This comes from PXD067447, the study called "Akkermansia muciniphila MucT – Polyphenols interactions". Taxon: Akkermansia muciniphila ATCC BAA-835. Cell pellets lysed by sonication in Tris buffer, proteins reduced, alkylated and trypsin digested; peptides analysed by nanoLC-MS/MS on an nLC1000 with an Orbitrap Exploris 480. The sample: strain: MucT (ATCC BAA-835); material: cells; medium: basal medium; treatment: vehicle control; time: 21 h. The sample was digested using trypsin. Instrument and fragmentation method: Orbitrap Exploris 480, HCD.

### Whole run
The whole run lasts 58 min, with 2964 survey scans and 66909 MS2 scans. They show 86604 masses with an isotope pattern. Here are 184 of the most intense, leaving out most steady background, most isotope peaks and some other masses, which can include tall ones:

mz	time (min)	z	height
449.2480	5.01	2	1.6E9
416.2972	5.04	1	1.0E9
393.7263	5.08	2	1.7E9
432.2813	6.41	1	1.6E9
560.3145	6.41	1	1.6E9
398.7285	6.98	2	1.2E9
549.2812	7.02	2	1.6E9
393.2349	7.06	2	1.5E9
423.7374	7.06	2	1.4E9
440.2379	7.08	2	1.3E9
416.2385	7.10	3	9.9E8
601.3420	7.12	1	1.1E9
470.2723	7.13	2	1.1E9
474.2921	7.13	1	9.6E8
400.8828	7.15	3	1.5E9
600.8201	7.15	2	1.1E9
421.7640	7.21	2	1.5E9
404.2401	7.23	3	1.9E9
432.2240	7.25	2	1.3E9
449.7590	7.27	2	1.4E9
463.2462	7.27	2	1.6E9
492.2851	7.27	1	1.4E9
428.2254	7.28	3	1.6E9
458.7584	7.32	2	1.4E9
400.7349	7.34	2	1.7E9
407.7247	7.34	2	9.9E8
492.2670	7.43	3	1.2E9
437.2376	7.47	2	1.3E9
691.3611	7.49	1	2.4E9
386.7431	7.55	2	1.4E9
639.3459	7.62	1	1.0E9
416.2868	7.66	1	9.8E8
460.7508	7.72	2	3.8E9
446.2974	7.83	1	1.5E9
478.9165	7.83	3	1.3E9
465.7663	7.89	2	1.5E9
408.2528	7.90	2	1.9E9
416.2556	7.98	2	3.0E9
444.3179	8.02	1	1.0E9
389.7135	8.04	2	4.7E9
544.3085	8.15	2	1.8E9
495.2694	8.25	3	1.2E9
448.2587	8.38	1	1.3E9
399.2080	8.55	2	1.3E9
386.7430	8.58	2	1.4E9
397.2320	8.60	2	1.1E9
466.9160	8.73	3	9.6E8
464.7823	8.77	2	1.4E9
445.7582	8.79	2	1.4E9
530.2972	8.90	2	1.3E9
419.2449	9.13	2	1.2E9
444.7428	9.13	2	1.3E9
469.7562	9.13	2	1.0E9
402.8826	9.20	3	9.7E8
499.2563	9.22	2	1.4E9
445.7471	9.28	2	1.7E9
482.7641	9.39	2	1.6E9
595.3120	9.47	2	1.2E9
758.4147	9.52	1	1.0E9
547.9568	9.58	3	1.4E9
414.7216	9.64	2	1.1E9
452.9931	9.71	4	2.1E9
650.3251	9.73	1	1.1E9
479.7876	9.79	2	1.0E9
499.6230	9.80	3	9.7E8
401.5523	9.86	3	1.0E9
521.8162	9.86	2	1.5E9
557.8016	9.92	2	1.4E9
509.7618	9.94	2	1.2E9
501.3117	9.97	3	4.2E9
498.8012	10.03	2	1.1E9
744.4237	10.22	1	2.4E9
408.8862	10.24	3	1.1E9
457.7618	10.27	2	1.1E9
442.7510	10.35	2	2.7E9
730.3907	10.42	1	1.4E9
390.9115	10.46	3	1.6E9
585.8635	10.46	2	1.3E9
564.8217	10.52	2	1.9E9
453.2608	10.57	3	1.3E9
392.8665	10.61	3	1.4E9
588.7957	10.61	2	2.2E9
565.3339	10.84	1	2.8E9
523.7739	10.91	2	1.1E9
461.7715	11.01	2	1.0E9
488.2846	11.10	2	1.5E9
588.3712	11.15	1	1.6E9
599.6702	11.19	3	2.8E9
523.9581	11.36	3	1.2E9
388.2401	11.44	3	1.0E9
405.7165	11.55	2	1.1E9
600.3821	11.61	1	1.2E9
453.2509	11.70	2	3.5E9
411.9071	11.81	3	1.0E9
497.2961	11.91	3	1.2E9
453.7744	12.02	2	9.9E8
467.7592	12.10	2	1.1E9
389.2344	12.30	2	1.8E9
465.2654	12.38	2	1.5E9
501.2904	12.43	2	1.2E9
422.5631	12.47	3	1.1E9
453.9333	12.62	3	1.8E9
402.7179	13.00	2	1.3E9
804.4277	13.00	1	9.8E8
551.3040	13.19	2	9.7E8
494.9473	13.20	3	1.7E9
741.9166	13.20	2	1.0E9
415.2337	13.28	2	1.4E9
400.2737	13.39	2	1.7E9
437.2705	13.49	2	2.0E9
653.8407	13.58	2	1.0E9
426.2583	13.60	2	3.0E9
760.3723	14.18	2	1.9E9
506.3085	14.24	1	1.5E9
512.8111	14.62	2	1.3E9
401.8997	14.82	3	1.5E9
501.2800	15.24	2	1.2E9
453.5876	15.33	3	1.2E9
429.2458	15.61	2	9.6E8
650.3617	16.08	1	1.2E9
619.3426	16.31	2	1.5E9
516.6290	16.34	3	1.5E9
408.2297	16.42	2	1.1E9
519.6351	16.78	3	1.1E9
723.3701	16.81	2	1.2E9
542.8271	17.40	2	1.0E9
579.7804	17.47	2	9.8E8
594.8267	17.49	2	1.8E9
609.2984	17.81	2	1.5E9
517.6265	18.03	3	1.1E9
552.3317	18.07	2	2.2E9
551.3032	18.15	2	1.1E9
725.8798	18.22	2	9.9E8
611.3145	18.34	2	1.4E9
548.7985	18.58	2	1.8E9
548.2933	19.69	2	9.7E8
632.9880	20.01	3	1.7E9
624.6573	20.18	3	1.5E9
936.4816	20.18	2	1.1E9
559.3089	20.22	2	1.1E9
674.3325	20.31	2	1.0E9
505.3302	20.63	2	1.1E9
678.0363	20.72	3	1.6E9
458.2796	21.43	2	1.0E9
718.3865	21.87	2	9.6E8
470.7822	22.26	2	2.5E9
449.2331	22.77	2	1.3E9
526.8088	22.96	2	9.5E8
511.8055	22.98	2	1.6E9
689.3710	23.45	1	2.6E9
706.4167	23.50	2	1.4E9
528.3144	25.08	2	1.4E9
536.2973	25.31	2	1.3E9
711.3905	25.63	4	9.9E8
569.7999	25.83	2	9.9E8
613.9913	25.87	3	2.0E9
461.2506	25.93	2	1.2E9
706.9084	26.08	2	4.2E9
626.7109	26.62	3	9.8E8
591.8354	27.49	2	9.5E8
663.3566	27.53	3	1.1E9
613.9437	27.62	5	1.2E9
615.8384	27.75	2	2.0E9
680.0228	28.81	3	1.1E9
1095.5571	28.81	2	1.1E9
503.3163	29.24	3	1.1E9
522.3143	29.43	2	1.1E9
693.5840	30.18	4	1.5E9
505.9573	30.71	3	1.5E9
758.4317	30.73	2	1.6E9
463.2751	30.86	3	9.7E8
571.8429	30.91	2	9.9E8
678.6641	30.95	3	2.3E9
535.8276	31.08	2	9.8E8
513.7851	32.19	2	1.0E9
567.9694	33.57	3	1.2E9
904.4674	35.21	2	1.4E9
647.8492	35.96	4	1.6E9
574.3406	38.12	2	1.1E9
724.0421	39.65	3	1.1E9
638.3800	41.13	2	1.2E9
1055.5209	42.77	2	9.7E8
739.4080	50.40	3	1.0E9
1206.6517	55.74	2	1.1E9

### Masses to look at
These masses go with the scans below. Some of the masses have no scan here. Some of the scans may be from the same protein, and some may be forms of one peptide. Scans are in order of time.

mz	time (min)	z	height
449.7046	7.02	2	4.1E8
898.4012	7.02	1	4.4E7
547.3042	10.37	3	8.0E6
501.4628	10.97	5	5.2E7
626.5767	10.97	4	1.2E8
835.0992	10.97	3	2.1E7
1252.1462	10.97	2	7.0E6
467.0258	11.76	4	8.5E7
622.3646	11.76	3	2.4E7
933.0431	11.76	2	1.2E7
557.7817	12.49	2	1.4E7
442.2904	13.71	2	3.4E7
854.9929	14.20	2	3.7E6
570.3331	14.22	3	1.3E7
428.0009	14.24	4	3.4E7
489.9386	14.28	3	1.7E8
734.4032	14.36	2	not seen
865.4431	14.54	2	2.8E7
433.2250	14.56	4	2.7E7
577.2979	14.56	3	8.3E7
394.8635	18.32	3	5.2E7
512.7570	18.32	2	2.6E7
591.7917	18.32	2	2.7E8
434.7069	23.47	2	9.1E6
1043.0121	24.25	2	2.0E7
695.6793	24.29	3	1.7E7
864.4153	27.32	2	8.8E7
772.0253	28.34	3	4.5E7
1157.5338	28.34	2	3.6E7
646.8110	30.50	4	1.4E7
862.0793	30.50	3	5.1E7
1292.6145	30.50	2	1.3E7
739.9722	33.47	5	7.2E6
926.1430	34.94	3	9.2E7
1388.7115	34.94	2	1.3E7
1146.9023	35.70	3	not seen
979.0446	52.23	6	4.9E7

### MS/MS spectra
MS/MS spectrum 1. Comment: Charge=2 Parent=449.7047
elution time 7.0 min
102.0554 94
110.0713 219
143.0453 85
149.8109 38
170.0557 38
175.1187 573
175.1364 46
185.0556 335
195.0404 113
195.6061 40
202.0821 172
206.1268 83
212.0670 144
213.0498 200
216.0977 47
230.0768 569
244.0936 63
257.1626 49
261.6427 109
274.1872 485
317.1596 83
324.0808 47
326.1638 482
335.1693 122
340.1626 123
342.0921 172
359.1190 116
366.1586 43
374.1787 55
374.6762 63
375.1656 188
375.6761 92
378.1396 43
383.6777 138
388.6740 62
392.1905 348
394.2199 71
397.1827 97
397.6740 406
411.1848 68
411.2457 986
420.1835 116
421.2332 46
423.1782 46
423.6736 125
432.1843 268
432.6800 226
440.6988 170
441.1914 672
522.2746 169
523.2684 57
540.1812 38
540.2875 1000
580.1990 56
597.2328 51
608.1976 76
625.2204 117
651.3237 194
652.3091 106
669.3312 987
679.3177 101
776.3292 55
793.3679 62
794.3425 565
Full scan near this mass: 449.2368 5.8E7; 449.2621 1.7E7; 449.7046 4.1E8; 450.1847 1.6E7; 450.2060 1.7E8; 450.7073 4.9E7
Suggested sequence: DNEEHVR (confidence 0.99)
Protein: Bifunctional purine biosynthesis protein PurH (purH, B2URE6)
Peak assignments:
540.29	y4
669.33	y5
411.25	y3
441.19	p-NH3++
175.12	y1
230.08	b2
274.19	y2
326.16	y5-H2O++
392.19	y6++
110.07	immonium H
213.05	b2-NH3
651.32	y5-H2O
342.09	b3-NH3
202.08	a2
440.70	p-H2O++
522.27	y4-H2O
212.07	b2-H2O
383.68	y6-NH3++
335.17	y5++
625.22	b5
359.12	b3
261.64	y4-H2O++
652.31	y5-NH3
102.06	immonium E
608.20	b5-NH3
394.22	y3-NH3
244.09	int. NE
257.16	y2-NH3
216.10	int. NE-CO

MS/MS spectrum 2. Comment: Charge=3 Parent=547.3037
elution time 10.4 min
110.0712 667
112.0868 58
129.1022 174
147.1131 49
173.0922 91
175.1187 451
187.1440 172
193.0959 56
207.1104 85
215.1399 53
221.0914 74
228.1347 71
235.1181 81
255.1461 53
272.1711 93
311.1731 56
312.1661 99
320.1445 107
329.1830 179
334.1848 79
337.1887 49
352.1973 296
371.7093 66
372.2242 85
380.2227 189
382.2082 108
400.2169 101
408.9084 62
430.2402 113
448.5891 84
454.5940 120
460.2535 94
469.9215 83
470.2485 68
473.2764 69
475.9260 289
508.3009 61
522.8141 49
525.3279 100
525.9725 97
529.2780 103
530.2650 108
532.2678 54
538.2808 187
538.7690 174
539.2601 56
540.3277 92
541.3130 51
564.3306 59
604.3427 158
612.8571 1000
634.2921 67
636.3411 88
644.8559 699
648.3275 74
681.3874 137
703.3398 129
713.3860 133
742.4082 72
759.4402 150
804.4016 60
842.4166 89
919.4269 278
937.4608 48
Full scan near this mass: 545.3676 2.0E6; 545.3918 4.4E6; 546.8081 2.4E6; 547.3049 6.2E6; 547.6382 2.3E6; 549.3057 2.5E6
Suggested sequence: TLHPM[Oxidation]VHGGLLHRR (confidence 0.90)
Protein: Bifunctional purine biosynthesis protein PurH (purH, B2URE6)
Peak assignments:
612.86	y11-CH4SO++
644.86	y11++
110.07	immonium H
175.12	y1
352.20	b3
475.93	y12+++
187.14	a2
681.39	y12-CH4SO++
713.39	y12++
430.24	y11+++
525.97	p-CH4SO+++
636.34	y11-NH3++
334.18	b3-H2O
228.13	int. GGL
473.28	y8++
564.33	y4-NH3
112.09	immonium R-NH3
215.14	b2
522.81	y9++
Another precursor seems to contribute: SFRNEGIDR, charge 2, m/z 547.27; its peaks: y4 460.25, b5 634.29, y6 703.34, b7 804.40, b8 919.43

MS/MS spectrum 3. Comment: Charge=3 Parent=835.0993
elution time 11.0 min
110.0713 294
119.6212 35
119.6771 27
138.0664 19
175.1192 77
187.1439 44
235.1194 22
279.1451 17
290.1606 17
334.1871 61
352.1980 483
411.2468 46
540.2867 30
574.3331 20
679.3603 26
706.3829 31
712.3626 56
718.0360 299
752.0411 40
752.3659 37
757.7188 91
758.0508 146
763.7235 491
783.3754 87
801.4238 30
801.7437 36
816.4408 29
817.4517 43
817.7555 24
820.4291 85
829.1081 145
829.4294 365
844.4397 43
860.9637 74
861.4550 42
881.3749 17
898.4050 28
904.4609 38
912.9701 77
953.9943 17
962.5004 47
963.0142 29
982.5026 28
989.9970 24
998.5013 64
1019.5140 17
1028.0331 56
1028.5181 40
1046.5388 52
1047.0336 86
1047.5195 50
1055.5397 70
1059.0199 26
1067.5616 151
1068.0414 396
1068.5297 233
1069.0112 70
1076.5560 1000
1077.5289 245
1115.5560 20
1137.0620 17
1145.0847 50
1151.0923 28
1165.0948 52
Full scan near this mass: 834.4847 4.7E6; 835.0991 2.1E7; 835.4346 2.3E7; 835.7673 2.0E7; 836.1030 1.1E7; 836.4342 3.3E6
Relative to scan 1, this peptide measures about 1604.88 Da heavier. Recurring here: scan 1's y1, y3 and y4.
Suggested sequence: TLHPMVHGGLLHRRDNEEHVR (confidence 0.99)
Protein: Bifunctional purine biosynthesis protein PurH (purH, B2URE6)
Peak assignments:
1076.56	y18++
763.72	y19+++
352.20	b3
1068.04	y18-NH3++
829.43	p-NH3+++
718.04	y18+++
110.07	immonium H
1067.56	y18-H2O++
829.11	p-H2O+++
783.38	y6
1047.03	b18++
912.97	y15++
175.12	y1
860.96	b15++
334.19	b3-H2O
1028.03	y17++
1165.09	b20++
1145.08	y19++
962.50	y16++
411.25	y3
187.14	a2
844.44	y14++
904.46	y15-NH3++
801.42	y20+++
540.29	y4
982.50	b17++
898.41	y7
679.36	b6
235.12	int. HP
1115.56	b19++
953.99	y16-NH3++
1019.51	y17-NH3++
881.37	y7-NH3

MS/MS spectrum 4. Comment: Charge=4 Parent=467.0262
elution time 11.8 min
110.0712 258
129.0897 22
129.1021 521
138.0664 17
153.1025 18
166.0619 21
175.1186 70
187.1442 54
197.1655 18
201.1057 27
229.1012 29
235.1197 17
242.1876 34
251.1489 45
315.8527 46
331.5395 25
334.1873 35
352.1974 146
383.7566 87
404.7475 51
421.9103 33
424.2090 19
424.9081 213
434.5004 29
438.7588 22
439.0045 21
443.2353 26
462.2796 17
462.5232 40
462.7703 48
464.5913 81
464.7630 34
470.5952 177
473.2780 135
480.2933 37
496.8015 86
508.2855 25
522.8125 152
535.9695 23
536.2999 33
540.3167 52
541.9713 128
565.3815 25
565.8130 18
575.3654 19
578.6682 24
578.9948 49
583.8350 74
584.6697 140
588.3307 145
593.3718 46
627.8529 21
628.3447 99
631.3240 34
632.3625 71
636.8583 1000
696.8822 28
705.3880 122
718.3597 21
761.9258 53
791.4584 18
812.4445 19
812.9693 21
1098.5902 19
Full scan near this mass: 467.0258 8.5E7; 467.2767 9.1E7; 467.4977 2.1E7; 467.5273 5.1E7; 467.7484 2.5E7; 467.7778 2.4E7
Against scan 2, this peptide measures about 225.19 Da heavier. The peaks in common include that scan's y1, y8++ and y9++.
Suggested sequence: LKTLHPMVHGGLLHRR (confidence 0.99)
Protein: Bifunctional purine biosynthesis protein PurH (purH, B2URE6)
Peak assignments:
636.86	y11++
110.07	immonium H
424.91	y11+++
470.60	y12+++
522.81	y9++
352.20	int. TLH
588.33	y10++
584.67	y15+++
473.28	y8++
541.97	y14+++
705.39	y12++
628.34	y11-NH3++
175.12	y1
761.93	y13++
404.75	y7++
462.77	p-NH3++++
593.37	b5
315.85	y8+++
251.15	int. LH
462.52	p-H2O++++
480.29	int. KTLH
334.19	int. TLH-H2O
464.76	y8-NH3++
242.19	b2
229.10	int. PM
696.88	y12-NH3++
201.11	int. PM-CO
565.38	a5
508.29	y13+++
575.37	b5-H2O
812.44	y14++
791.46	y7-NH3
235.12	int. HP

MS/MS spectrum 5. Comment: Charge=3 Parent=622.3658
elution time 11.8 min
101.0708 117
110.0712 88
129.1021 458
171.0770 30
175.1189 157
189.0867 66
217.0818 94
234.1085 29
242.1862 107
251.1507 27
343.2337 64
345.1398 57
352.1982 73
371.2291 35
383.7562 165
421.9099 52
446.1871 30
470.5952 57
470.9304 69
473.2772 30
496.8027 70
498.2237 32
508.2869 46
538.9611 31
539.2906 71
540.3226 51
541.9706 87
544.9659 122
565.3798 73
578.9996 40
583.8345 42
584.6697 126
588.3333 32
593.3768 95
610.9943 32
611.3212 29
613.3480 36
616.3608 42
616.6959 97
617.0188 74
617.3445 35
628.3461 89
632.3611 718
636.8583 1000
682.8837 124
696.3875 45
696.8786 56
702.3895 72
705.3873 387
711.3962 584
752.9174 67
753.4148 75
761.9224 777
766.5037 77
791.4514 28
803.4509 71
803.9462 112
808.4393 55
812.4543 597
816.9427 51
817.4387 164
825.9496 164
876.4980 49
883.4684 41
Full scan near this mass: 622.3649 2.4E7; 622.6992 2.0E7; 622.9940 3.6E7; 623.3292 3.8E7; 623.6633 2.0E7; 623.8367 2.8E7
The same neutral mass as scan 4, at another charge and at about the same time. The peaks in common include that scan's y10++, y11++, y12++, y13++, y13+++, y14++, y14+++ and y15+++.
Suggested sequence: LKTLHPMVHGGLLHRR (confidence 0.99)
Protein: Bifunctional purine biosynthesis protein PurH (purH, B2URE6)
Peak assignments:
636.86	y11++
761.92	y13++
812.45	y14++
705.39	y12++
175.12	y1
584.67	y15+++
803.95	y14-NH3++
242.19	b2
593.38	b5
628.35	y11-NH3++
110.07	immonium H
541.97	y14+++
753.41	y13-NH3++
352.20	int. TLH
565.38	a5
343.23	b3
696.88	y12-NH3++
876.50	y15++
508.29	y13+++
616.36	p-H2O+++
588.33	y10++
473.28	y8++
251.15	int. LH

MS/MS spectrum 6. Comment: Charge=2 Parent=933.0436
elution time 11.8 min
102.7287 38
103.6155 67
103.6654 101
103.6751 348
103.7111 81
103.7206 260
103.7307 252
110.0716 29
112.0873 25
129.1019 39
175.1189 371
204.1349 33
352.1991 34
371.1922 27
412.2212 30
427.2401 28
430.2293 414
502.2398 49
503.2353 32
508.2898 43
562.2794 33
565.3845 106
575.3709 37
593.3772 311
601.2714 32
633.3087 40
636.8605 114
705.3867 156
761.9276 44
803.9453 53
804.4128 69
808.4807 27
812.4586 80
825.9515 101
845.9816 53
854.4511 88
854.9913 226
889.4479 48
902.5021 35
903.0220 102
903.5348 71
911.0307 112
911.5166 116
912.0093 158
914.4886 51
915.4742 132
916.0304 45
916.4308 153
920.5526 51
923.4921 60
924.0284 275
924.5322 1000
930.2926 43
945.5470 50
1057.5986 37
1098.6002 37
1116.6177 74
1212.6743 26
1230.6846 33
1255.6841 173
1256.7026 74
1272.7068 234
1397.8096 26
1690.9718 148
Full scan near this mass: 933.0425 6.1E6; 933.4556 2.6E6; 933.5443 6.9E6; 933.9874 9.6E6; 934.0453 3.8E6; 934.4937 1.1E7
The same neutral mass as scan 5, in a different charge state and at about the same time. The peaks in common include scan 5's b5, y1, y11++, y12++, y13++ and y14++.
Suggested sequence: LKTLHPMVHGGLLHRR (confidence 0.99)
Protein: Bifunctional purine biosynthesis protein PurH (purH, B2URE6)
Peak assignments:
924.53	p-NH3++
175.12	y1
593.38	b5
924.03	p-H2O++
1272.71	y11
1255.68	y11-NH3
705.39	y12++
1690.97	b15
636.86	y11++
565.38	a5
812.46	y14++
845.98	b15++
803.95	y14-NH3++
920.55	b8
945.55	y8
761.93	y13++
1057.60	b9
575.37	b5-H2O
352.20	int. TLH
110.07	immonium H
808.48	y7
1397.81	b13
112.09	immonium R-NH3

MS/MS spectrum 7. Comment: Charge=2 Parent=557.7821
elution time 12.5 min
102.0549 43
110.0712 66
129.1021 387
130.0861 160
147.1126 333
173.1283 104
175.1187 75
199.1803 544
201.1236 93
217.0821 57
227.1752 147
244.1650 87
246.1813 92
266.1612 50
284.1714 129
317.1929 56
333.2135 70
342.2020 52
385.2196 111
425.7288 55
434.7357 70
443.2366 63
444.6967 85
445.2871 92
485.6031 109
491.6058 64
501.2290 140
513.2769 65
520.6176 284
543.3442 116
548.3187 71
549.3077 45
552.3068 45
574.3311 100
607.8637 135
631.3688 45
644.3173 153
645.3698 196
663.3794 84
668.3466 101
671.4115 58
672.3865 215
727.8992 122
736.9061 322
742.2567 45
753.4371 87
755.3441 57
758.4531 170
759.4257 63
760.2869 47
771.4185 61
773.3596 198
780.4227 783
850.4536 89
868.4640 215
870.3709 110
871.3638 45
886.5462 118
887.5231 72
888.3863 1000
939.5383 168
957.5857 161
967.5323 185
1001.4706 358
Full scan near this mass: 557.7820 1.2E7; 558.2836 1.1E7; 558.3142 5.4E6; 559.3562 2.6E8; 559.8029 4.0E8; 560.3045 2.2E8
Suggested sequence: ILDEMQTHK (confidence 0.99)
Protein: Bifunctional purine biosynthesis protein PurH (purH, B2URE6)
Peak assignments:
888.39	y7
199.18	a2
129.10	y1-H2O
1001.47	y8
147.11	y1
773.36	y6
130.09	y1-NH3
644.32	y5
227.18	b2
284.17	y2
385.22	y3
870.37	y7-H2O
444.70	y7++
110.07	immonium H
513.28	y4
755.34	y6-H2O
342.20	b3
266.16	y2-H2O
871.36	y7-NH3
102.05	immonium E

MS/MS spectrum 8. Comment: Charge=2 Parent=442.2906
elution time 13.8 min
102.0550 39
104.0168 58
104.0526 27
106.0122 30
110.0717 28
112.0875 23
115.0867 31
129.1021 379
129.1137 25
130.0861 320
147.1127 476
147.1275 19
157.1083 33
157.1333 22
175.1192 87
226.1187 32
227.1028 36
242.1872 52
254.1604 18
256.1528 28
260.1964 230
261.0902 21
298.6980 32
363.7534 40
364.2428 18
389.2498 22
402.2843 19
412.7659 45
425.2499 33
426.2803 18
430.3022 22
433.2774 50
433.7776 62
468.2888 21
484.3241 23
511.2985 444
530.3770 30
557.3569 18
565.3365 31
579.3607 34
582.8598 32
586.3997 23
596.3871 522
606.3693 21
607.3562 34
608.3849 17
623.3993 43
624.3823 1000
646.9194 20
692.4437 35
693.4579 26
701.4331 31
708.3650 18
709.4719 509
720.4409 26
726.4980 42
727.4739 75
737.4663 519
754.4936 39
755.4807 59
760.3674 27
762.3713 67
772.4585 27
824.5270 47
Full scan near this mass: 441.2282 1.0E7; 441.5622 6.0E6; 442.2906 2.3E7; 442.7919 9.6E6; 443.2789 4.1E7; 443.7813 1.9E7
Suggested sequence: RPTVGILK (confidence 0.99)
Protein: Bifunctional purine biosynthesis protein PurH (purH, B2URE6)
Peak assignments:
624.38	b6
596.39	a6
737.47	b7
709.47	a7
147.11	y1
511.30	b5
129.10	y1-H2O
130.09	y1-NH3
260.20	y2
727.47	y7
433.78	p-NH3++
242.19	y2-H2O
607.36	b6-NH3
256.15	b5++
720.44	b7-NH3
129.11	a1
112.09	immonium R-NH3
430.30	y4
606.37	b6-H2O
254.16	b2
364.24	y7++

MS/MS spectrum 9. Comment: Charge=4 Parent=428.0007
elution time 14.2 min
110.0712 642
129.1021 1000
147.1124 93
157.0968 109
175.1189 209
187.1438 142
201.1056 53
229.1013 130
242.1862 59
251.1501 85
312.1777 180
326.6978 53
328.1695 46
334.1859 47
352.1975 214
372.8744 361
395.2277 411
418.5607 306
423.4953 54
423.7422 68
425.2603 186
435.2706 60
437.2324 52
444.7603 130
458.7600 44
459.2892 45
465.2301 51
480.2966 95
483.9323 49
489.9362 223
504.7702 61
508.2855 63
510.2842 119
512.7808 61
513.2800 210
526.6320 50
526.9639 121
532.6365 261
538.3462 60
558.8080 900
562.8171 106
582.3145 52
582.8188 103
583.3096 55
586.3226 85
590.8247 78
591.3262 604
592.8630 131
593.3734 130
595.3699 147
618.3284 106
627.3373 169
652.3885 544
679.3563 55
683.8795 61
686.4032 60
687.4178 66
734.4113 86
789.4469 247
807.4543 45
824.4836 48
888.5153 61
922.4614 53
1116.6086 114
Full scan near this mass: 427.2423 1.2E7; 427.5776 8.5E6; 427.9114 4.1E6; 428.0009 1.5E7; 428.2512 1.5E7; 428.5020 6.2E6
Relative to scan 6, this peptide measures about 156.10 Da lighter. The peaks in common include that scan's b5 and y1. Shifted by that mass, divided by the ion's charge: that scan's y7 to 652.39 (y6 here), y8 to 789.45 (y7 here), y11 to 1116.61 (y10 here), y11++ to 558.81 (y10++ here), y12++ to 627.34 (y11++ here).
Suggested sequence: LKTLHPMVHGGLLHR (confidence 0.99)
Protein: Bifunctional purine biosynthesis protein PurH (purH, B2URE6)
Peak assignments:
558.81	y10++
110.07	immonium H
652.39	y6
395.23	y7++
372.87	y10+++
418.56	y11+++
532.64	y14+++
789.45	y7
489.94	y13+++
352.20	int. TLH
175.12	y1
425.26	y3
312.18	y2
627.34	y11++
595.37	y5
229.10	int. PM
593.37	b5
444.76	y8++
510.28	y9++
1116.61	y10
251.15	int. LH
586.32	b11++
423.74	p-NH3++++
888.52	y8
683.88	y12++
538.35	y4
242.19	b2
423.50	p-H2O++++
201.11	int. PM-CO
326.70	y6++
465.23	int. HPMV
334.19	int. TLH-H2O
328.17	int. PMV

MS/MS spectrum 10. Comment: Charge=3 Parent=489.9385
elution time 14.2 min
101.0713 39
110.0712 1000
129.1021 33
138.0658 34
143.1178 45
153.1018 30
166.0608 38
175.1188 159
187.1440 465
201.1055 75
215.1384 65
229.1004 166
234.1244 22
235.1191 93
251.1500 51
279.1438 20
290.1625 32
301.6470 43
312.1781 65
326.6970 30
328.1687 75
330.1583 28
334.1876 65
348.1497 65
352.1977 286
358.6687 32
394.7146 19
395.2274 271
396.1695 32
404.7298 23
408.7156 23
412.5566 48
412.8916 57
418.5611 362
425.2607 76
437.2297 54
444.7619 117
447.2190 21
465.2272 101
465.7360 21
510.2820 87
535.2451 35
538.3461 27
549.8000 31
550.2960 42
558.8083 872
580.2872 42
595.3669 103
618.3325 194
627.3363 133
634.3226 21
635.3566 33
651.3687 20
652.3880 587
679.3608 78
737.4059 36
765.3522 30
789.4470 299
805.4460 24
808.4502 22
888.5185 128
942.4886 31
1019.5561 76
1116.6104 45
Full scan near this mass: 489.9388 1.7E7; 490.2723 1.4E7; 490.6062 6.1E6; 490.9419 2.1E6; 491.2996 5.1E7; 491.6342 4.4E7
Relative to scan 9, the neutral mass is about 241.18 Da lighter. The peaks in common include scan 9's y7++, y8, y8++, y9++, y10, y10++, y11++ and y11+++. Moved by the same mass, divided by the ion's charge: scan 9's b5 to 352.20 (b3 here), b11++ to 465.74 (b9++ here).
Suggested sequence: TLHPMVHGGLLHR (confidence 0.99)
Protein: Bifunctional purine biosynthesis protein PurH (purH, B2URE6)
Peak assignments:
110.07	immonium H
558.81	y10++
652.39	y6
187.14	a2
418.56	y11+++
789.45	y7
352.20	b3
395.23	y7++
229.10	int. PM
175.12	y1
627.34	y11++
888.52	y8
444.76	y8++
595.37	y5
465.23	int. HPMV
235.12	int. HP
510.28	y9++
679.36	b6
1019.56	y9
425.26	y3
201.11	int. PM-CO
328.17	int. PMV
215.14	b2
334.19	b3-H2O
312.18	y2
251.15	int. LH
1116.61	y10
580.29	b5
550.30	y10-NH3++
635.36	y6-NH3
326.70	y6++
538.35	y4
408.72	b7++
465.74	b9++
651.37	a6

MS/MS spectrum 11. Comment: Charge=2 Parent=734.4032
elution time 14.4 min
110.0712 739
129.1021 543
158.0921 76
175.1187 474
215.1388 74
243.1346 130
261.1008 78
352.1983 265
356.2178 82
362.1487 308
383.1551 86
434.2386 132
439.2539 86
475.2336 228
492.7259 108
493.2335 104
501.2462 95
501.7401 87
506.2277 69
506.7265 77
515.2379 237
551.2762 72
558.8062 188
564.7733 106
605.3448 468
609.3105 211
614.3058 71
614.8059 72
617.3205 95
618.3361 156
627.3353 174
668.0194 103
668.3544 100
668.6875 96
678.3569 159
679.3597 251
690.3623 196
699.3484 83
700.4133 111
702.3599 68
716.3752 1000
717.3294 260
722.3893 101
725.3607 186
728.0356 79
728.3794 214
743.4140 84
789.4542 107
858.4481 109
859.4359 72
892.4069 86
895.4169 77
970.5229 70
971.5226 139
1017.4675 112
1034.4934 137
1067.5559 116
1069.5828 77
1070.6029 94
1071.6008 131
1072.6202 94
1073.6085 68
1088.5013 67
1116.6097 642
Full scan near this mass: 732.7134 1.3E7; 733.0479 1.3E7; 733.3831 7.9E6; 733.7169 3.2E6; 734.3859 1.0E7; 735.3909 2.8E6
The same neutral mass as scan 10, at another charge and at about the same time. Recurring here: scan 10's b2, b3, b6, y1, y7, y10, y10++ and y11++.
Suggested sequence: TLHPMVHGGLLHR (confidence 0.90)
Protein: Bifunctional purine biosynthesis protein PurH (purH, B2URE6)
Peak assignments:
110.07	immonium H
1116.61	y10
175.12	y1
352.20	b3
679.36	b6
558.81	y10++
627.34	y11++
789.45	y7
158.09	y1-NH3
215.14	b2

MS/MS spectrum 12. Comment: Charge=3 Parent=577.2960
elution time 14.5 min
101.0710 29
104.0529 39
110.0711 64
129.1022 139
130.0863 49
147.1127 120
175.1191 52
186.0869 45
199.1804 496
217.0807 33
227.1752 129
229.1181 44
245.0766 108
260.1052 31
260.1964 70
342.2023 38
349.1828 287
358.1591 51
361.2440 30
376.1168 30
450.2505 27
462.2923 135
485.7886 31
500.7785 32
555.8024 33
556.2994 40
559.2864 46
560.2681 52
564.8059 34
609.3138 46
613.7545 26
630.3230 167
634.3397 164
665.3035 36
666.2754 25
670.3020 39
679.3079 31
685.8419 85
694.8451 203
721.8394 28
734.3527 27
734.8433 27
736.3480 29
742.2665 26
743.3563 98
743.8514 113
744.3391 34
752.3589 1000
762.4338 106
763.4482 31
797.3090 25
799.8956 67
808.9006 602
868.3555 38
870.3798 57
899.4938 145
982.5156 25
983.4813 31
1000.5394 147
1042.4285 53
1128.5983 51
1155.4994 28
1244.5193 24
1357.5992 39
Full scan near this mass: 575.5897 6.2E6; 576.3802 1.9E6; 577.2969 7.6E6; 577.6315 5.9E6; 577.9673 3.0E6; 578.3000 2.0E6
Against scan 7, this peptide measures about 615.32 Da heavier. Shared peaks include that scan's b2, b3 and y1. Shifted by that mass, divided by the ion's charge: that scan's y2 to 899.49 (y8 here), y3 to 1000.54 (y9 here), y4 to 1128.60 (y10 here), y7++ to 752.36 (y13++ here).
Suggested sequence: ILDEMQTHKGDTTLK (confidence 0.99)
Protein: Bifunctional purine biosynthesis protein PurH (purH, B2URE6)
Peak assignments:
752.36	y13++
808.90	y14++
199.18	a2
694.85	y12++
630.32	y11++
634.34	y6
1000.54	y9
899.49	y8
129.10	y1-H2O
462.29	y4
227.18	b2
147.11	y1
743.85	y13-NH3++
245.08	int. DE
762.43	y7
743.36	y13-H2O++
685.84	y12-H2O++
260.20	y2
799.90	y14-H2O++
110.07	immonium H
358.16	int. LDE
1128.60	y10
130.09	y1-NH3
229.12	int. LD
556.30	y10-H2O++ iso1
104.05	immonium M
342.20	b3
564.81	y10++
217.08	int. DT
555.80	y10-H2O++
500.78	y9++
260.11	int. MQ
361.24	y3
376.12	int. DEM
101.07	immonium Q
450.25	y8++

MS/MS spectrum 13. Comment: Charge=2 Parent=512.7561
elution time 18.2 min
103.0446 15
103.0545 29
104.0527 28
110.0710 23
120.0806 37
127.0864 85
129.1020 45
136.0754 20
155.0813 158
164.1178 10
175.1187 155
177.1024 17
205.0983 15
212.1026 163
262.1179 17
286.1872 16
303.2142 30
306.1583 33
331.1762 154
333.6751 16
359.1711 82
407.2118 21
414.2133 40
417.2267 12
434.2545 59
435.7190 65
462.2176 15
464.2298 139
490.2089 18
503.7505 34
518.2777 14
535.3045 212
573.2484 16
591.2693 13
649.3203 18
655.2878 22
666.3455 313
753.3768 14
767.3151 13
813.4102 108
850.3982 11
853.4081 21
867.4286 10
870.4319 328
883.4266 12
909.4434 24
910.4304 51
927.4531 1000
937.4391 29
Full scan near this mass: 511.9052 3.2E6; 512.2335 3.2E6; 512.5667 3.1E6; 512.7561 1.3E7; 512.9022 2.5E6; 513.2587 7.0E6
Suggested sequence: PGGFMTMKR (confidence 0.99)
Protein: Bifunctional purine biosynthesis protein PurH (purH, B2URE6)
Peak assignments:
927.45	y8
870.43	y7
666.35	y5
535.30	y4
212.10	b3
155.08	b2
175.12	y1
331.18	a4
464.23	y8++
813.41	y6
127.09	a2
359.17	b4
435.72	y7++
434.25	y3
910.43	y8-NH3
120.08	immonium F
503.75	p-H2O++
303.21	y2
104.05	immonium M
909.44	y8-H2O
407.21	y6++
853.41	y7-NH3
490.21	b5
649.32	y5-NH3
177.10	int. GF-CO
262.12	int. GGF
573.25	b6-H2O
333.68	y5++
286.19	y2-NH3
462.22	a5
205.10	int. GF
518.28	y4-NH3
417.23	y3-NH3
850.40	b8

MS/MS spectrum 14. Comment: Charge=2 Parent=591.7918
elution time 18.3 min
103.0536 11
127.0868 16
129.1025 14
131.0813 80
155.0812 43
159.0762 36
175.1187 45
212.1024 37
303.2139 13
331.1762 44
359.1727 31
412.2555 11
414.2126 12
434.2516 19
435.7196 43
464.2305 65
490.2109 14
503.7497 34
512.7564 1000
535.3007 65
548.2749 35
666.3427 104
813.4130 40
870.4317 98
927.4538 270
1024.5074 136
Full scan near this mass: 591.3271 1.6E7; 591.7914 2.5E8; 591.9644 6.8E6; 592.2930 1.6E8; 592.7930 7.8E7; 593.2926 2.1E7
Relative to scan 13, the neutral mass is about 158.07 Da heavier. The two peak together, so the shorter may have broken off the longer in the ion source. The peaks in common include that scan's y3, y4, y5, y6, y7, y7++, y8 and y8++.
Suggested sequence: SAPGGFMTMKR (confidence 0.99)
Protein: Bifunctional purine biosynthesis protein PurH (purH, B2URE6)
Peak assignments:
512.76	y9++
927.45	y8
1024.51	y9
666.34	y5
870.43	y7
131.08	a2
464.23	y8++
535.30	y4
175.12	y1
155.08	int. PG
435.72	y7++
813.41	y6
212.10	int. PGG
159.08	b2
548.27	y10++
503.75	y9-H2O++
359.17	int. PGGF
434.25	y3
127.09	int. PG-CO
490.21	int. PGGFM
303.21	y2

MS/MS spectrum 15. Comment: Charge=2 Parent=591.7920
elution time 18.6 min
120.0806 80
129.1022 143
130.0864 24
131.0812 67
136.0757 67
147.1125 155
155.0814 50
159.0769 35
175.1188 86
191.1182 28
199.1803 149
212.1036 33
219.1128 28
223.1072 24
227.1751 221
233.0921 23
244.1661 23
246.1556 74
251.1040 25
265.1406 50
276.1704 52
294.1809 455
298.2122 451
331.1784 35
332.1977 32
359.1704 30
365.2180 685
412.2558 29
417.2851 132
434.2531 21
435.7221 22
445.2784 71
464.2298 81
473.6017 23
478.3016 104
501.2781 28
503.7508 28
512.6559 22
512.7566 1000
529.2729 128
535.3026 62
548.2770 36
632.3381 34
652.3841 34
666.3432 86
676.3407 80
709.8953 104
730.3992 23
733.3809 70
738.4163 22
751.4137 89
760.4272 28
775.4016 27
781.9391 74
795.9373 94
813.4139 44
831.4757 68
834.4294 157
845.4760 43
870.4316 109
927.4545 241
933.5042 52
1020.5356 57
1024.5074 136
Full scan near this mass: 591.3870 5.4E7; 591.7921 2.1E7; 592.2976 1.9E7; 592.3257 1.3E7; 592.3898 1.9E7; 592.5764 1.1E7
The same precursor as scan 14 and at about the same time. Recurring here: that scan's y6, y7, y7++, y8, y8++, y9, y9++ and y10++.
Suggested sequence: SAPGGFMTMKR (confidence 0.99)
Protein: Bifunctional purine biosynthesis protein PurH (purH, B2URE6)
Peak assignments:
512.76	y9++
927.45	y8
1024.51	y9
870.43	y7
175.12	y1
666.34	y5
464.23	y8++
120.08	immonium F
131.08	a2
535.30	y4
813.41	y6
548.28	y10++
159.08	b2
212.10	int. PGG
359.17	int. PGGF
503.75	y9-H2O++
435.72	y7++
434.25	y3

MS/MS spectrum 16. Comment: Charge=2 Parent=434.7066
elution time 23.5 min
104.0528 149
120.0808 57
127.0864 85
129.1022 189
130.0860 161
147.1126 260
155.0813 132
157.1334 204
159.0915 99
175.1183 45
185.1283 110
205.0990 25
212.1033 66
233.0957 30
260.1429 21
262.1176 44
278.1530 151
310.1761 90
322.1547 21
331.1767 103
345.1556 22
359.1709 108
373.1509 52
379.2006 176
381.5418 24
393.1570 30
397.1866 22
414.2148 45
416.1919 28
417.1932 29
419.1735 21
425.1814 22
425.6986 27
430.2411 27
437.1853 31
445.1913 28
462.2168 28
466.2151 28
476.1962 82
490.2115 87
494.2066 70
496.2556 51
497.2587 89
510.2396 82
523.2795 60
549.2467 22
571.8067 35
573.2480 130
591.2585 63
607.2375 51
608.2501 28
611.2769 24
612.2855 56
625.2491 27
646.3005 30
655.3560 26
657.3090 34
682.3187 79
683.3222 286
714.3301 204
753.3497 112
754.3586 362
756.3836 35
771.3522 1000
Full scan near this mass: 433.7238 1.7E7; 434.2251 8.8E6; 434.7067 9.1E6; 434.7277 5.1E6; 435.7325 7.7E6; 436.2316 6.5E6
Compared with scan 13, the neutral mass is about 156.10 Da lighter. The peaks in common include scan 13's b2, b3, b4 and b5. Moved by the same mass: that scan's y2 to 147.11 (y1 here), y3 to 278.15 (y2 here), y4 to 379.20 (y3 here), y5 to 510.24 (y4 here), y6 to 657.31 (y5 here).
Suggested sequence: PGGFMTMK (confidence 0.99)
Protein: Bifunctional purine biosynthesis protein PurH (purH, B2URE6)
Peak assignments:
771.35	y7
147.11	y1
714.33	y6
129.10	y1-H2O
379.20	y3
130.09	y1-NH3
278.15	y2
104.05	immonium M
155.08	b2
573.25	b6-H2O
359.17	b4
331.18	a4
490.21	b5
127.09	a2
510.24	y4
212.10	b3
591.26	b6
120.08	immonium F
262.12	int. GGF
657.31	y5
437.19	int. GFMT
233.10	int. MT
393.16	int. GGFM
462.22	a5
425.70	p-H2O++
205.10	int. GF
260.14	y2-H2O

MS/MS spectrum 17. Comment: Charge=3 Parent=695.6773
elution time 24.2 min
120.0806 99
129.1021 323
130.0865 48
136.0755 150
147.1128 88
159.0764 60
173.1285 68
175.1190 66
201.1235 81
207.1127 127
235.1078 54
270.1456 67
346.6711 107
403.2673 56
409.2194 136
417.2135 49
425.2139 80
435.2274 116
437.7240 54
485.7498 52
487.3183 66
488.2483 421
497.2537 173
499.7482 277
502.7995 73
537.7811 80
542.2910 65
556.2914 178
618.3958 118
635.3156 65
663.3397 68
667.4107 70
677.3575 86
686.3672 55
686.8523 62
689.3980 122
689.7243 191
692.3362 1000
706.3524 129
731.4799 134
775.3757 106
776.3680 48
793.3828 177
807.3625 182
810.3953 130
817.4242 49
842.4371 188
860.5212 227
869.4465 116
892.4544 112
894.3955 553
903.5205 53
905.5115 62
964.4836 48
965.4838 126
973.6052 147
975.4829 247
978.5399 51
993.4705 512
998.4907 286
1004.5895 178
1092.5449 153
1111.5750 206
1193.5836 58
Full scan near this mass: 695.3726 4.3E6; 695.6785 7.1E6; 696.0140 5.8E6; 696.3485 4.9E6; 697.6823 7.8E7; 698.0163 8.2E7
Suggested sequence: SAAKNYASVTVVSDPADYAR (confidence 0.99)
Protein: Bifunctional purine biosynthesis protein PurH (purH, B2URE6)
Peak assignments:
692.34	y6
894.40	y8
993.47	y9
488.25	b10-H2O++
975.48	b10-H2O
807.36	y7
793.38	b8
497.25	b10++
136.08	immonium Y
409.22	y3
706.35	b7
207.11	int. YA-CO
892.45	b9
346.67	y6++
775.38	b8-H2O
201.12	int. VT
537.78	b11-H2O++
173.13	int. VT-CO
175.12	y1
635.32	b6
159.08	b2
1193.58	y11
235.11	int. YA
437.72	b9-H2O++

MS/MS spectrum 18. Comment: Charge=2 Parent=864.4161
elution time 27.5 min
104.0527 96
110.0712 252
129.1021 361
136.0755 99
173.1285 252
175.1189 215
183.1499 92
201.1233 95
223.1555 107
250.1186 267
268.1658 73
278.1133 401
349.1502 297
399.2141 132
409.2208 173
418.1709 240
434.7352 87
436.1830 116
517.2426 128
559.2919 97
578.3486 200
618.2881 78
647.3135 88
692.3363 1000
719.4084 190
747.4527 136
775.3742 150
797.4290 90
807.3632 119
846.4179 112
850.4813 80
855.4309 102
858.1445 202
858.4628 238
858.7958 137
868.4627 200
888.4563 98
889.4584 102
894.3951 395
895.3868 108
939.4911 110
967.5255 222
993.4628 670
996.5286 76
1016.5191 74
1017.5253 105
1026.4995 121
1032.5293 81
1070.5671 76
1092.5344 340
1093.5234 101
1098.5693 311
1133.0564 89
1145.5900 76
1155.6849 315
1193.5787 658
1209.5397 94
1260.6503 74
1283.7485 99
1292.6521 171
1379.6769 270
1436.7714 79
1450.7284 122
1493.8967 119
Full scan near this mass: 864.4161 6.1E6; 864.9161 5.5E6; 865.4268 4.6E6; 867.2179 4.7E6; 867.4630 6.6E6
Against scan 17, the neutral mass is about 357.19 Da lighter. The peaks in common include scan 17's y1, y3, y6, y7, y8, y9 and y11. Shifted by that mass: scan 17's b7 to 349.15 (b3 here), b8 to 436.18 (b4 here).
Suggested sequence: NYASVTVVSDPADYAR (confidence 0.99)
Protein: Bifunctional purine biosynthesis protein PurH (purH, B2URE6)
Peak assignments:
692.34	y6
993.46	y9
1193.58	y11
278.11	b2
894.40	y8
1092.53	y10
349.15	b3
1379.68	y13
250.12	a2
173.13	int. VT-CO
418.17	b4-H2O
175.12	y1
409.22	y3
1292.65	y12
517.24	b5-H2O
1450.73	y14
807.36	y7
436.18	b4
136.08	immonium Y
201.12	int. VT
618.29	b6-H2O

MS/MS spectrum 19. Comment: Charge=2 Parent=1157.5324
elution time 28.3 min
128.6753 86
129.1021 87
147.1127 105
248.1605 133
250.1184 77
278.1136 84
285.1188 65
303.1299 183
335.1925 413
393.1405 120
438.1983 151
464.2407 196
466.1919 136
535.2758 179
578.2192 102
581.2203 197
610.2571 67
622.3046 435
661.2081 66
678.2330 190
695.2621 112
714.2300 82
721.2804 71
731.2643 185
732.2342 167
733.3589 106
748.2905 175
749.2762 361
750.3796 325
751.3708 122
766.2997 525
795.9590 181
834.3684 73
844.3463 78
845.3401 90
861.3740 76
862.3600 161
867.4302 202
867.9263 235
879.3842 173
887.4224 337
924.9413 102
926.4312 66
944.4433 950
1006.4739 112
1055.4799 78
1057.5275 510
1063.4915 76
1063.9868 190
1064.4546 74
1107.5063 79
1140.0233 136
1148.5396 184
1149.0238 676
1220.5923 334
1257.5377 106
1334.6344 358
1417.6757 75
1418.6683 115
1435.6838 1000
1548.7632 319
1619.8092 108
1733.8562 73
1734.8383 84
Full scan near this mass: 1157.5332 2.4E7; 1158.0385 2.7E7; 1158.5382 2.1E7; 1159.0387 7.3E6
Suggested sequence: TSNYDNAITNYLGHQSAESTK (confidence 0.99)
Protein: Bifunctional purine biosynthesis protein PurH (purH, B2URE6)
Peak assignments:
1435.68	y13
944.44	y9
1149.02	p-NH3++
766.30	b7
1057.53	y10
622.30	y6
335.19	y3
749.28	b7-NH3
1334.63	y12
887.42	y8
1220.59	y11
1548.76	y14
867.93	y16++ iso1
867.43	y16++
581.22	b5
678.23	b6-NH3
1063.99	y19++ iso1
303.13	b3
535.28	y5
748.29	b7-H2O
879.38	b8
862.36	b8-NH3
438.20	a4
466.19	b4
248.16	y2
393.14	int. NYD
1418.67	y13-H2O iso1
695.26	b6
1006.47	y18++
1619.81	y15
1257.54	b11
147.11	y1
924.94	y17++
129.10	y1-H2O
278.11	int. NY
250.12	int. NY-CO
1063.49	y19++
861.37	b8-H2O
1417.68	y13-H2O
1733.86	y16
926.43	y9-H2O
285.12	b3-H2O

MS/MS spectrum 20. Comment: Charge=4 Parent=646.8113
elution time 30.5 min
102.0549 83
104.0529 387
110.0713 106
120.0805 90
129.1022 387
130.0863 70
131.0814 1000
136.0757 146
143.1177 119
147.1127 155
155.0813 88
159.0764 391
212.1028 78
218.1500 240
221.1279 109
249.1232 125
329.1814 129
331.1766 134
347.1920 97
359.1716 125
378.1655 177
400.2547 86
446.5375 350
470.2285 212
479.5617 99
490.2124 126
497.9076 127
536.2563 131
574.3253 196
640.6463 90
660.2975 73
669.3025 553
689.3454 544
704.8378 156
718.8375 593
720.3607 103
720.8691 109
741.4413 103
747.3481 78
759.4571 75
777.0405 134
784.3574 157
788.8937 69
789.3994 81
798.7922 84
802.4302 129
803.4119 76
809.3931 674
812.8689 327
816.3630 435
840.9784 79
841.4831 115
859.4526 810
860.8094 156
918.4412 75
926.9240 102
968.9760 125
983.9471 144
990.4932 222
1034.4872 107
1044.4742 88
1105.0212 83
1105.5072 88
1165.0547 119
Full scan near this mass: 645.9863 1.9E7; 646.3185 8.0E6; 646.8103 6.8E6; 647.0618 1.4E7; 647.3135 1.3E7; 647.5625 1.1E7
Suggested sequence: SAPGGFMTMKRDTDVMGLDNLEAK (confidence 0.99)
Protein: Bifunctional purine biosynthesis protein PurH (purH, B2URE6)
Peak assignments:
131.08	a2
859.45	y8
809.39	y22+++
689.35	y6
159.08	b2
104.05	immonium M
129.10	y1-H2O
218.15	y2
990.49	y9
574.33	y5
147.11	y1
777.04	y21+++
802.43	y7
329.18	y3-H2O
490.21	int. PGGFM
359.17	int. PGGF
968.98	y17++
1165.05	y21++
1034.49	y18++
347.19	y3
120.08	immonium F
155.08	int. PG
102.05	immonium E
789.40	y14++ iso1
212.10	int. PGG
130.09	y1-NH3
788.89	y14++

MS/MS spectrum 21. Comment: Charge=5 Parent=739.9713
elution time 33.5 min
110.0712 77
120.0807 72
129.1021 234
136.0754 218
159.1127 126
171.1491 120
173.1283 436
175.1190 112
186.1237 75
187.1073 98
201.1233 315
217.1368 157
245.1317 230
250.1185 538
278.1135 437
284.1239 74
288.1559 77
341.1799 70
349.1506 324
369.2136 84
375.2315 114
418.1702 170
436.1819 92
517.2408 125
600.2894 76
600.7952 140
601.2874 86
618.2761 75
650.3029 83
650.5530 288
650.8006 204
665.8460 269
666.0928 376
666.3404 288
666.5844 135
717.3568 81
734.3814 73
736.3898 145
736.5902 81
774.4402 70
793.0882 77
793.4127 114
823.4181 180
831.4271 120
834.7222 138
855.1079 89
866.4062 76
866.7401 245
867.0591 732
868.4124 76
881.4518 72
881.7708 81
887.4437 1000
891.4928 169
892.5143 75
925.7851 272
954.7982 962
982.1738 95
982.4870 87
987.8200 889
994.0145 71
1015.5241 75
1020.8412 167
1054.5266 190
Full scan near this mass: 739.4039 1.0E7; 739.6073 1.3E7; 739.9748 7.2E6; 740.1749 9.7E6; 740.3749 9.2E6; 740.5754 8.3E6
Compared with scan 18, the neutral mass is about 1968.00 Da heavier. The peaks in common include that scan's b2, b3, b4 and y1.
Suggested sequence: NYASVTVVSDPADYARILDEMQTHKGDTTLKTR (confidence 0.99)
Protein: Bifunctional purine biosynthesis protein PurH (purH, B2URE6)
Peak assignments:
887.44	y23+++
954.80	b26+++
987.82	y26+++
250.12	a2
278.11	b2
173.13	int. VT-CO
349.15	b3
201.12	int. VT
925.79	y24+++
136.08	immonium Y
1054.53	y28+++
823.42	y14++
418.17	b4-H2O
891.49	y8
1020.84	y27+++
159.11	int. SV-CO
517.24	b5-H2O
831.43	y21+++
175.12	y1
187.11	int. SV
436.18	b4
855.11	y22+++
717.36	b7-H2O
288.16	int. SVT
110.07	immonium H
793.09	y20+++
618.28	b6-H2O
186.12	int. KG
284.12	int. DPA
994.01	y17++

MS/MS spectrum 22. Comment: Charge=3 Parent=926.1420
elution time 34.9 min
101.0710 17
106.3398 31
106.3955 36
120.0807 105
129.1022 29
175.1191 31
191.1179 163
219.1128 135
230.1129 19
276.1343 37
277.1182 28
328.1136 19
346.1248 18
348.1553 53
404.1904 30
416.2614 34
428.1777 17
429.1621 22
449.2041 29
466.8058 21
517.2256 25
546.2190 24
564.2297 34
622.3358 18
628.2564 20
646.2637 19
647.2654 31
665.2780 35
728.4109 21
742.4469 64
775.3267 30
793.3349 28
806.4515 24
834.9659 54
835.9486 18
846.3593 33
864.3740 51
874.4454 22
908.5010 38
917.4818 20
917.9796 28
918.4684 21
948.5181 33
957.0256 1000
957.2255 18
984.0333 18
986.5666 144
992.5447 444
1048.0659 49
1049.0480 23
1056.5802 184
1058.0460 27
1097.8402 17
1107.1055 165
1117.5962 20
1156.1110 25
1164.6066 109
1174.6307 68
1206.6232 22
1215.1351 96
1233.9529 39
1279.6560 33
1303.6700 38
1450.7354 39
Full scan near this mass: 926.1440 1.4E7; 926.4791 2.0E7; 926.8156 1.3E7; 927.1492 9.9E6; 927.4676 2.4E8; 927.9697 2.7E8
Suggested sequence: AFETDTQAPFGGVIVVNRPMTEGLAR (confidence 0.99)
Protein: Bifunctional purine biosynthesis protein PurH (purH, B2URE6)
Peak assignments:
957.03	y18++
992.54	y19++
1056.58	y20++
1107.11	y21++
191.12	a2
219.11	b2
1164.61	y22++
120.08	immonium F
1215.14	y23++
834.97	y16++
348.16	b3
864.37	b8
1048.07	y20-NH3++
908.50	y17++
665.28	b6
564.23	b5
416.26	y4
948.52	y18-NH3++
846.36	b8-H2O
1279.66	y24++
647.27	b6-H2O
175.12	y1
775.33	b7-H2O
449.20	b4
793.33	b7
277.12	int. FE
806.45	y15++
546.22	b5-H2O
1206.62	y23-NH3++
874.45	y8
728.41	y13++
328.11	int. ETD-H2O
230.11	int. TQ
984.03	y19-NH3++
346.12	int. ETD
622.34	y11++
101.07	immonium Q

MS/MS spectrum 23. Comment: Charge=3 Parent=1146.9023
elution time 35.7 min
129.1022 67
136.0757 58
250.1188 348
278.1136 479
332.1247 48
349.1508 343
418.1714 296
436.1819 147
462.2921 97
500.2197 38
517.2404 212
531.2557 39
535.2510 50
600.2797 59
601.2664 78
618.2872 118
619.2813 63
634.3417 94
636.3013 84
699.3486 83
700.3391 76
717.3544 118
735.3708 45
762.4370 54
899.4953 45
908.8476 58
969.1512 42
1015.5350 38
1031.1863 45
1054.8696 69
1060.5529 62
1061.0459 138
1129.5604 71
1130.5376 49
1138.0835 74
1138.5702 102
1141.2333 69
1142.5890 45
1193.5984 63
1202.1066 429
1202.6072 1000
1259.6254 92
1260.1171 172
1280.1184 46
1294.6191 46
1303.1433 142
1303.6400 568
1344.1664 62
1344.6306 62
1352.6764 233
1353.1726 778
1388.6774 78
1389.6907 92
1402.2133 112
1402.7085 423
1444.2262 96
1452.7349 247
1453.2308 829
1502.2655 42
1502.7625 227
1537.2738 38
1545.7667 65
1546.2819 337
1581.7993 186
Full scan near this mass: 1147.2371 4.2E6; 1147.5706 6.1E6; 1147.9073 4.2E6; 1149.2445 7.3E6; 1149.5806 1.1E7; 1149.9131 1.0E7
Relative to scan 21, the neutral mass is about 257.14 Da lighter. Shared peaks include scan 21's b2, b3 and b4.
Suggested sequence: NYASVTVVSDPADYARILDEMQTHKGDTTLK (confidence 0.99)
Protein: Bifunctional purine biosynthesis protein PurH (purH, B2URE6)
Peak assignments:
1202.61	y21++ iso1
1453.23	y26++ iso1
278.11	b2
1202.11	y21++
250.12	a2
349.15	b3
418.17	b4-H2O
1452.73	y26++
1352.68	y24++
517.24	b5-H2O
436.18	b4
1303.14	y23++
1061.05	y18++ iso1
717.35	b7-H2O
618.29	b6-H2O
1402.21	y25++
462.29	y4
1444.23	y26-NH3++
634.34	y6
1259.63	y11
1389.69	y12 iso1
636.30	b6
1388.68	y12
1141.23	p-NH3+++
129.10	y1-H2O
1545.77	y28++
1193.60	y21-NH3++
619.28	b6-NH3
1060.55	y18++
1344.17	y24-NH3++
136.08	immonium Y
762.44	y7
535.25	b5
332.12	b3-NH3
1294.62	y23-NH3++
735.37	b7
899.50	y8
1502.27	y27++
1537.27	y28-NH3++

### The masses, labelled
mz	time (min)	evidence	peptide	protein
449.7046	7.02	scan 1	DNEEHVR	purH
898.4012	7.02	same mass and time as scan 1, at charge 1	DNEEHVR	purH
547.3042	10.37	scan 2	TLHPM[Oxidation]VHGGLLHRR	purH
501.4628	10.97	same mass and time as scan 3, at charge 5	TLHPMVHGGLLHRRDNEEHVR	purH
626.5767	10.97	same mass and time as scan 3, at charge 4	TLHPMVHGGLLHRRDNEEHVR	purH
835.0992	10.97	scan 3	TLHPMVHGGLLHRRDNEEHVR	purH
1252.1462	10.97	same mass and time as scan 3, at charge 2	TLHPMVHGGLLHRRDNEEHVR	purH
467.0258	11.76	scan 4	LKTLHPMVHGGLLHRR	purH
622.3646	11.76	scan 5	LKTLHPMVHGGLLHRR	purH
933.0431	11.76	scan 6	LKTLHPMVHGGLLHRR	purH
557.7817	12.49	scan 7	ILDEMQTHK	purH
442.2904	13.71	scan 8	RPTVGILK	purH
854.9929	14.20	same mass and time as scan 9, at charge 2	LKTLHPMVHGGLLHR	purH
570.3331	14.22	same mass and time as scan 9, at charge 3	LKTLHPMVHGGLLHR	purH
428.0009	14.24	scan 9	LKTLHPMVHGGLLHR	purH
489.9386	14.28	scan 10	TLHPMVHGGLLHR	purH
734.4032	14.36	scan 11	TLHPMVHGGLLHR	purH
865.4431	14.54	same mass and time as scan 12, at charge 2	ILDEMQTHKGDTTLK	purH
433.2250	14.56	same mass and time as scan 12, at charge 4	ILDEMQTHKGDTTLK	purH
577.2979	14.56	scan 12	ILDEMQTHKGDTTLK	purH
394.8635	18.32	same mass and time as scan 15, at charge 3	SAPGGFMTMKR	purH
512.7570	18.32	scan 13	PGGFMTMKR	purH
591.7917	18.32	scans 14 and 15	SAPGGFMTMKR	purH
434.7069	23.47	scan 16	PGGFMTMK	purH
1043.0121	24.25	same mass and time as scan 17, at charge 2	SAAKNYASVTVVSDPADYAR	purH
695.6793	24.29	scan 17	SAAKNYASVTVVSDPADYAR	purH
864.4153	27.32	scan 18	NYASVTVVSDPADYAR	purH
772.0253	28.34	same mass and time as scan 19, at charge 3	TSNYDNAITNYLGHQSAESTK	purH
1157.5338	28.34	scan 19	TSNYDNAITNYLGHQSAESTK	purH
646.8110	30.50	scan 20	SAPGGFMTMKRDTDVMGLDNLEAK	purH
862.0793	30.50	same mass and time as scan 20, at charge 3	SAPGGFMTMKRDTDVMGLDNLEAK	purH
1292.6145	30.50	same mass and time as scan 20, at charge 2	SAPGGFMTMKRDTDVMGLDNLEAK	purH
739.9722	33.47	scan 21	NYASVTVVSDPADYARILDEMQTHKGDTTLKTR	purH
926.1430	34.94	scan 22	AFETDTQAPFGGVIVVNRPMTEGLAR	purH
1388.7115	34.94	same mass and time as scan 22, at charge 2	AFETDTQAPFGGVIVVNRPMTEGLAR	purH
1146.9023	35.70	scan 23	NYASVTVVSDPADYARILDEMQTHKGDTTLK	purH
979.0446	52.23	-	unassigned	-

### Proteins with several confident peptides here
- Scans 1, 2, 3, 4, 5, 6, 7, 8, 9, 10, 11, 12, 13, 14, 15, 16, 17, 18, 19, 20, 21, 22 and 23: 19 peptides of Bifunctional purine biosynthesis protein PurH (purH, B2URE6). These scans cover residues 64-86, 134-170, 181-201, 262-269, 290-315 and 365-388 of its 515 residues.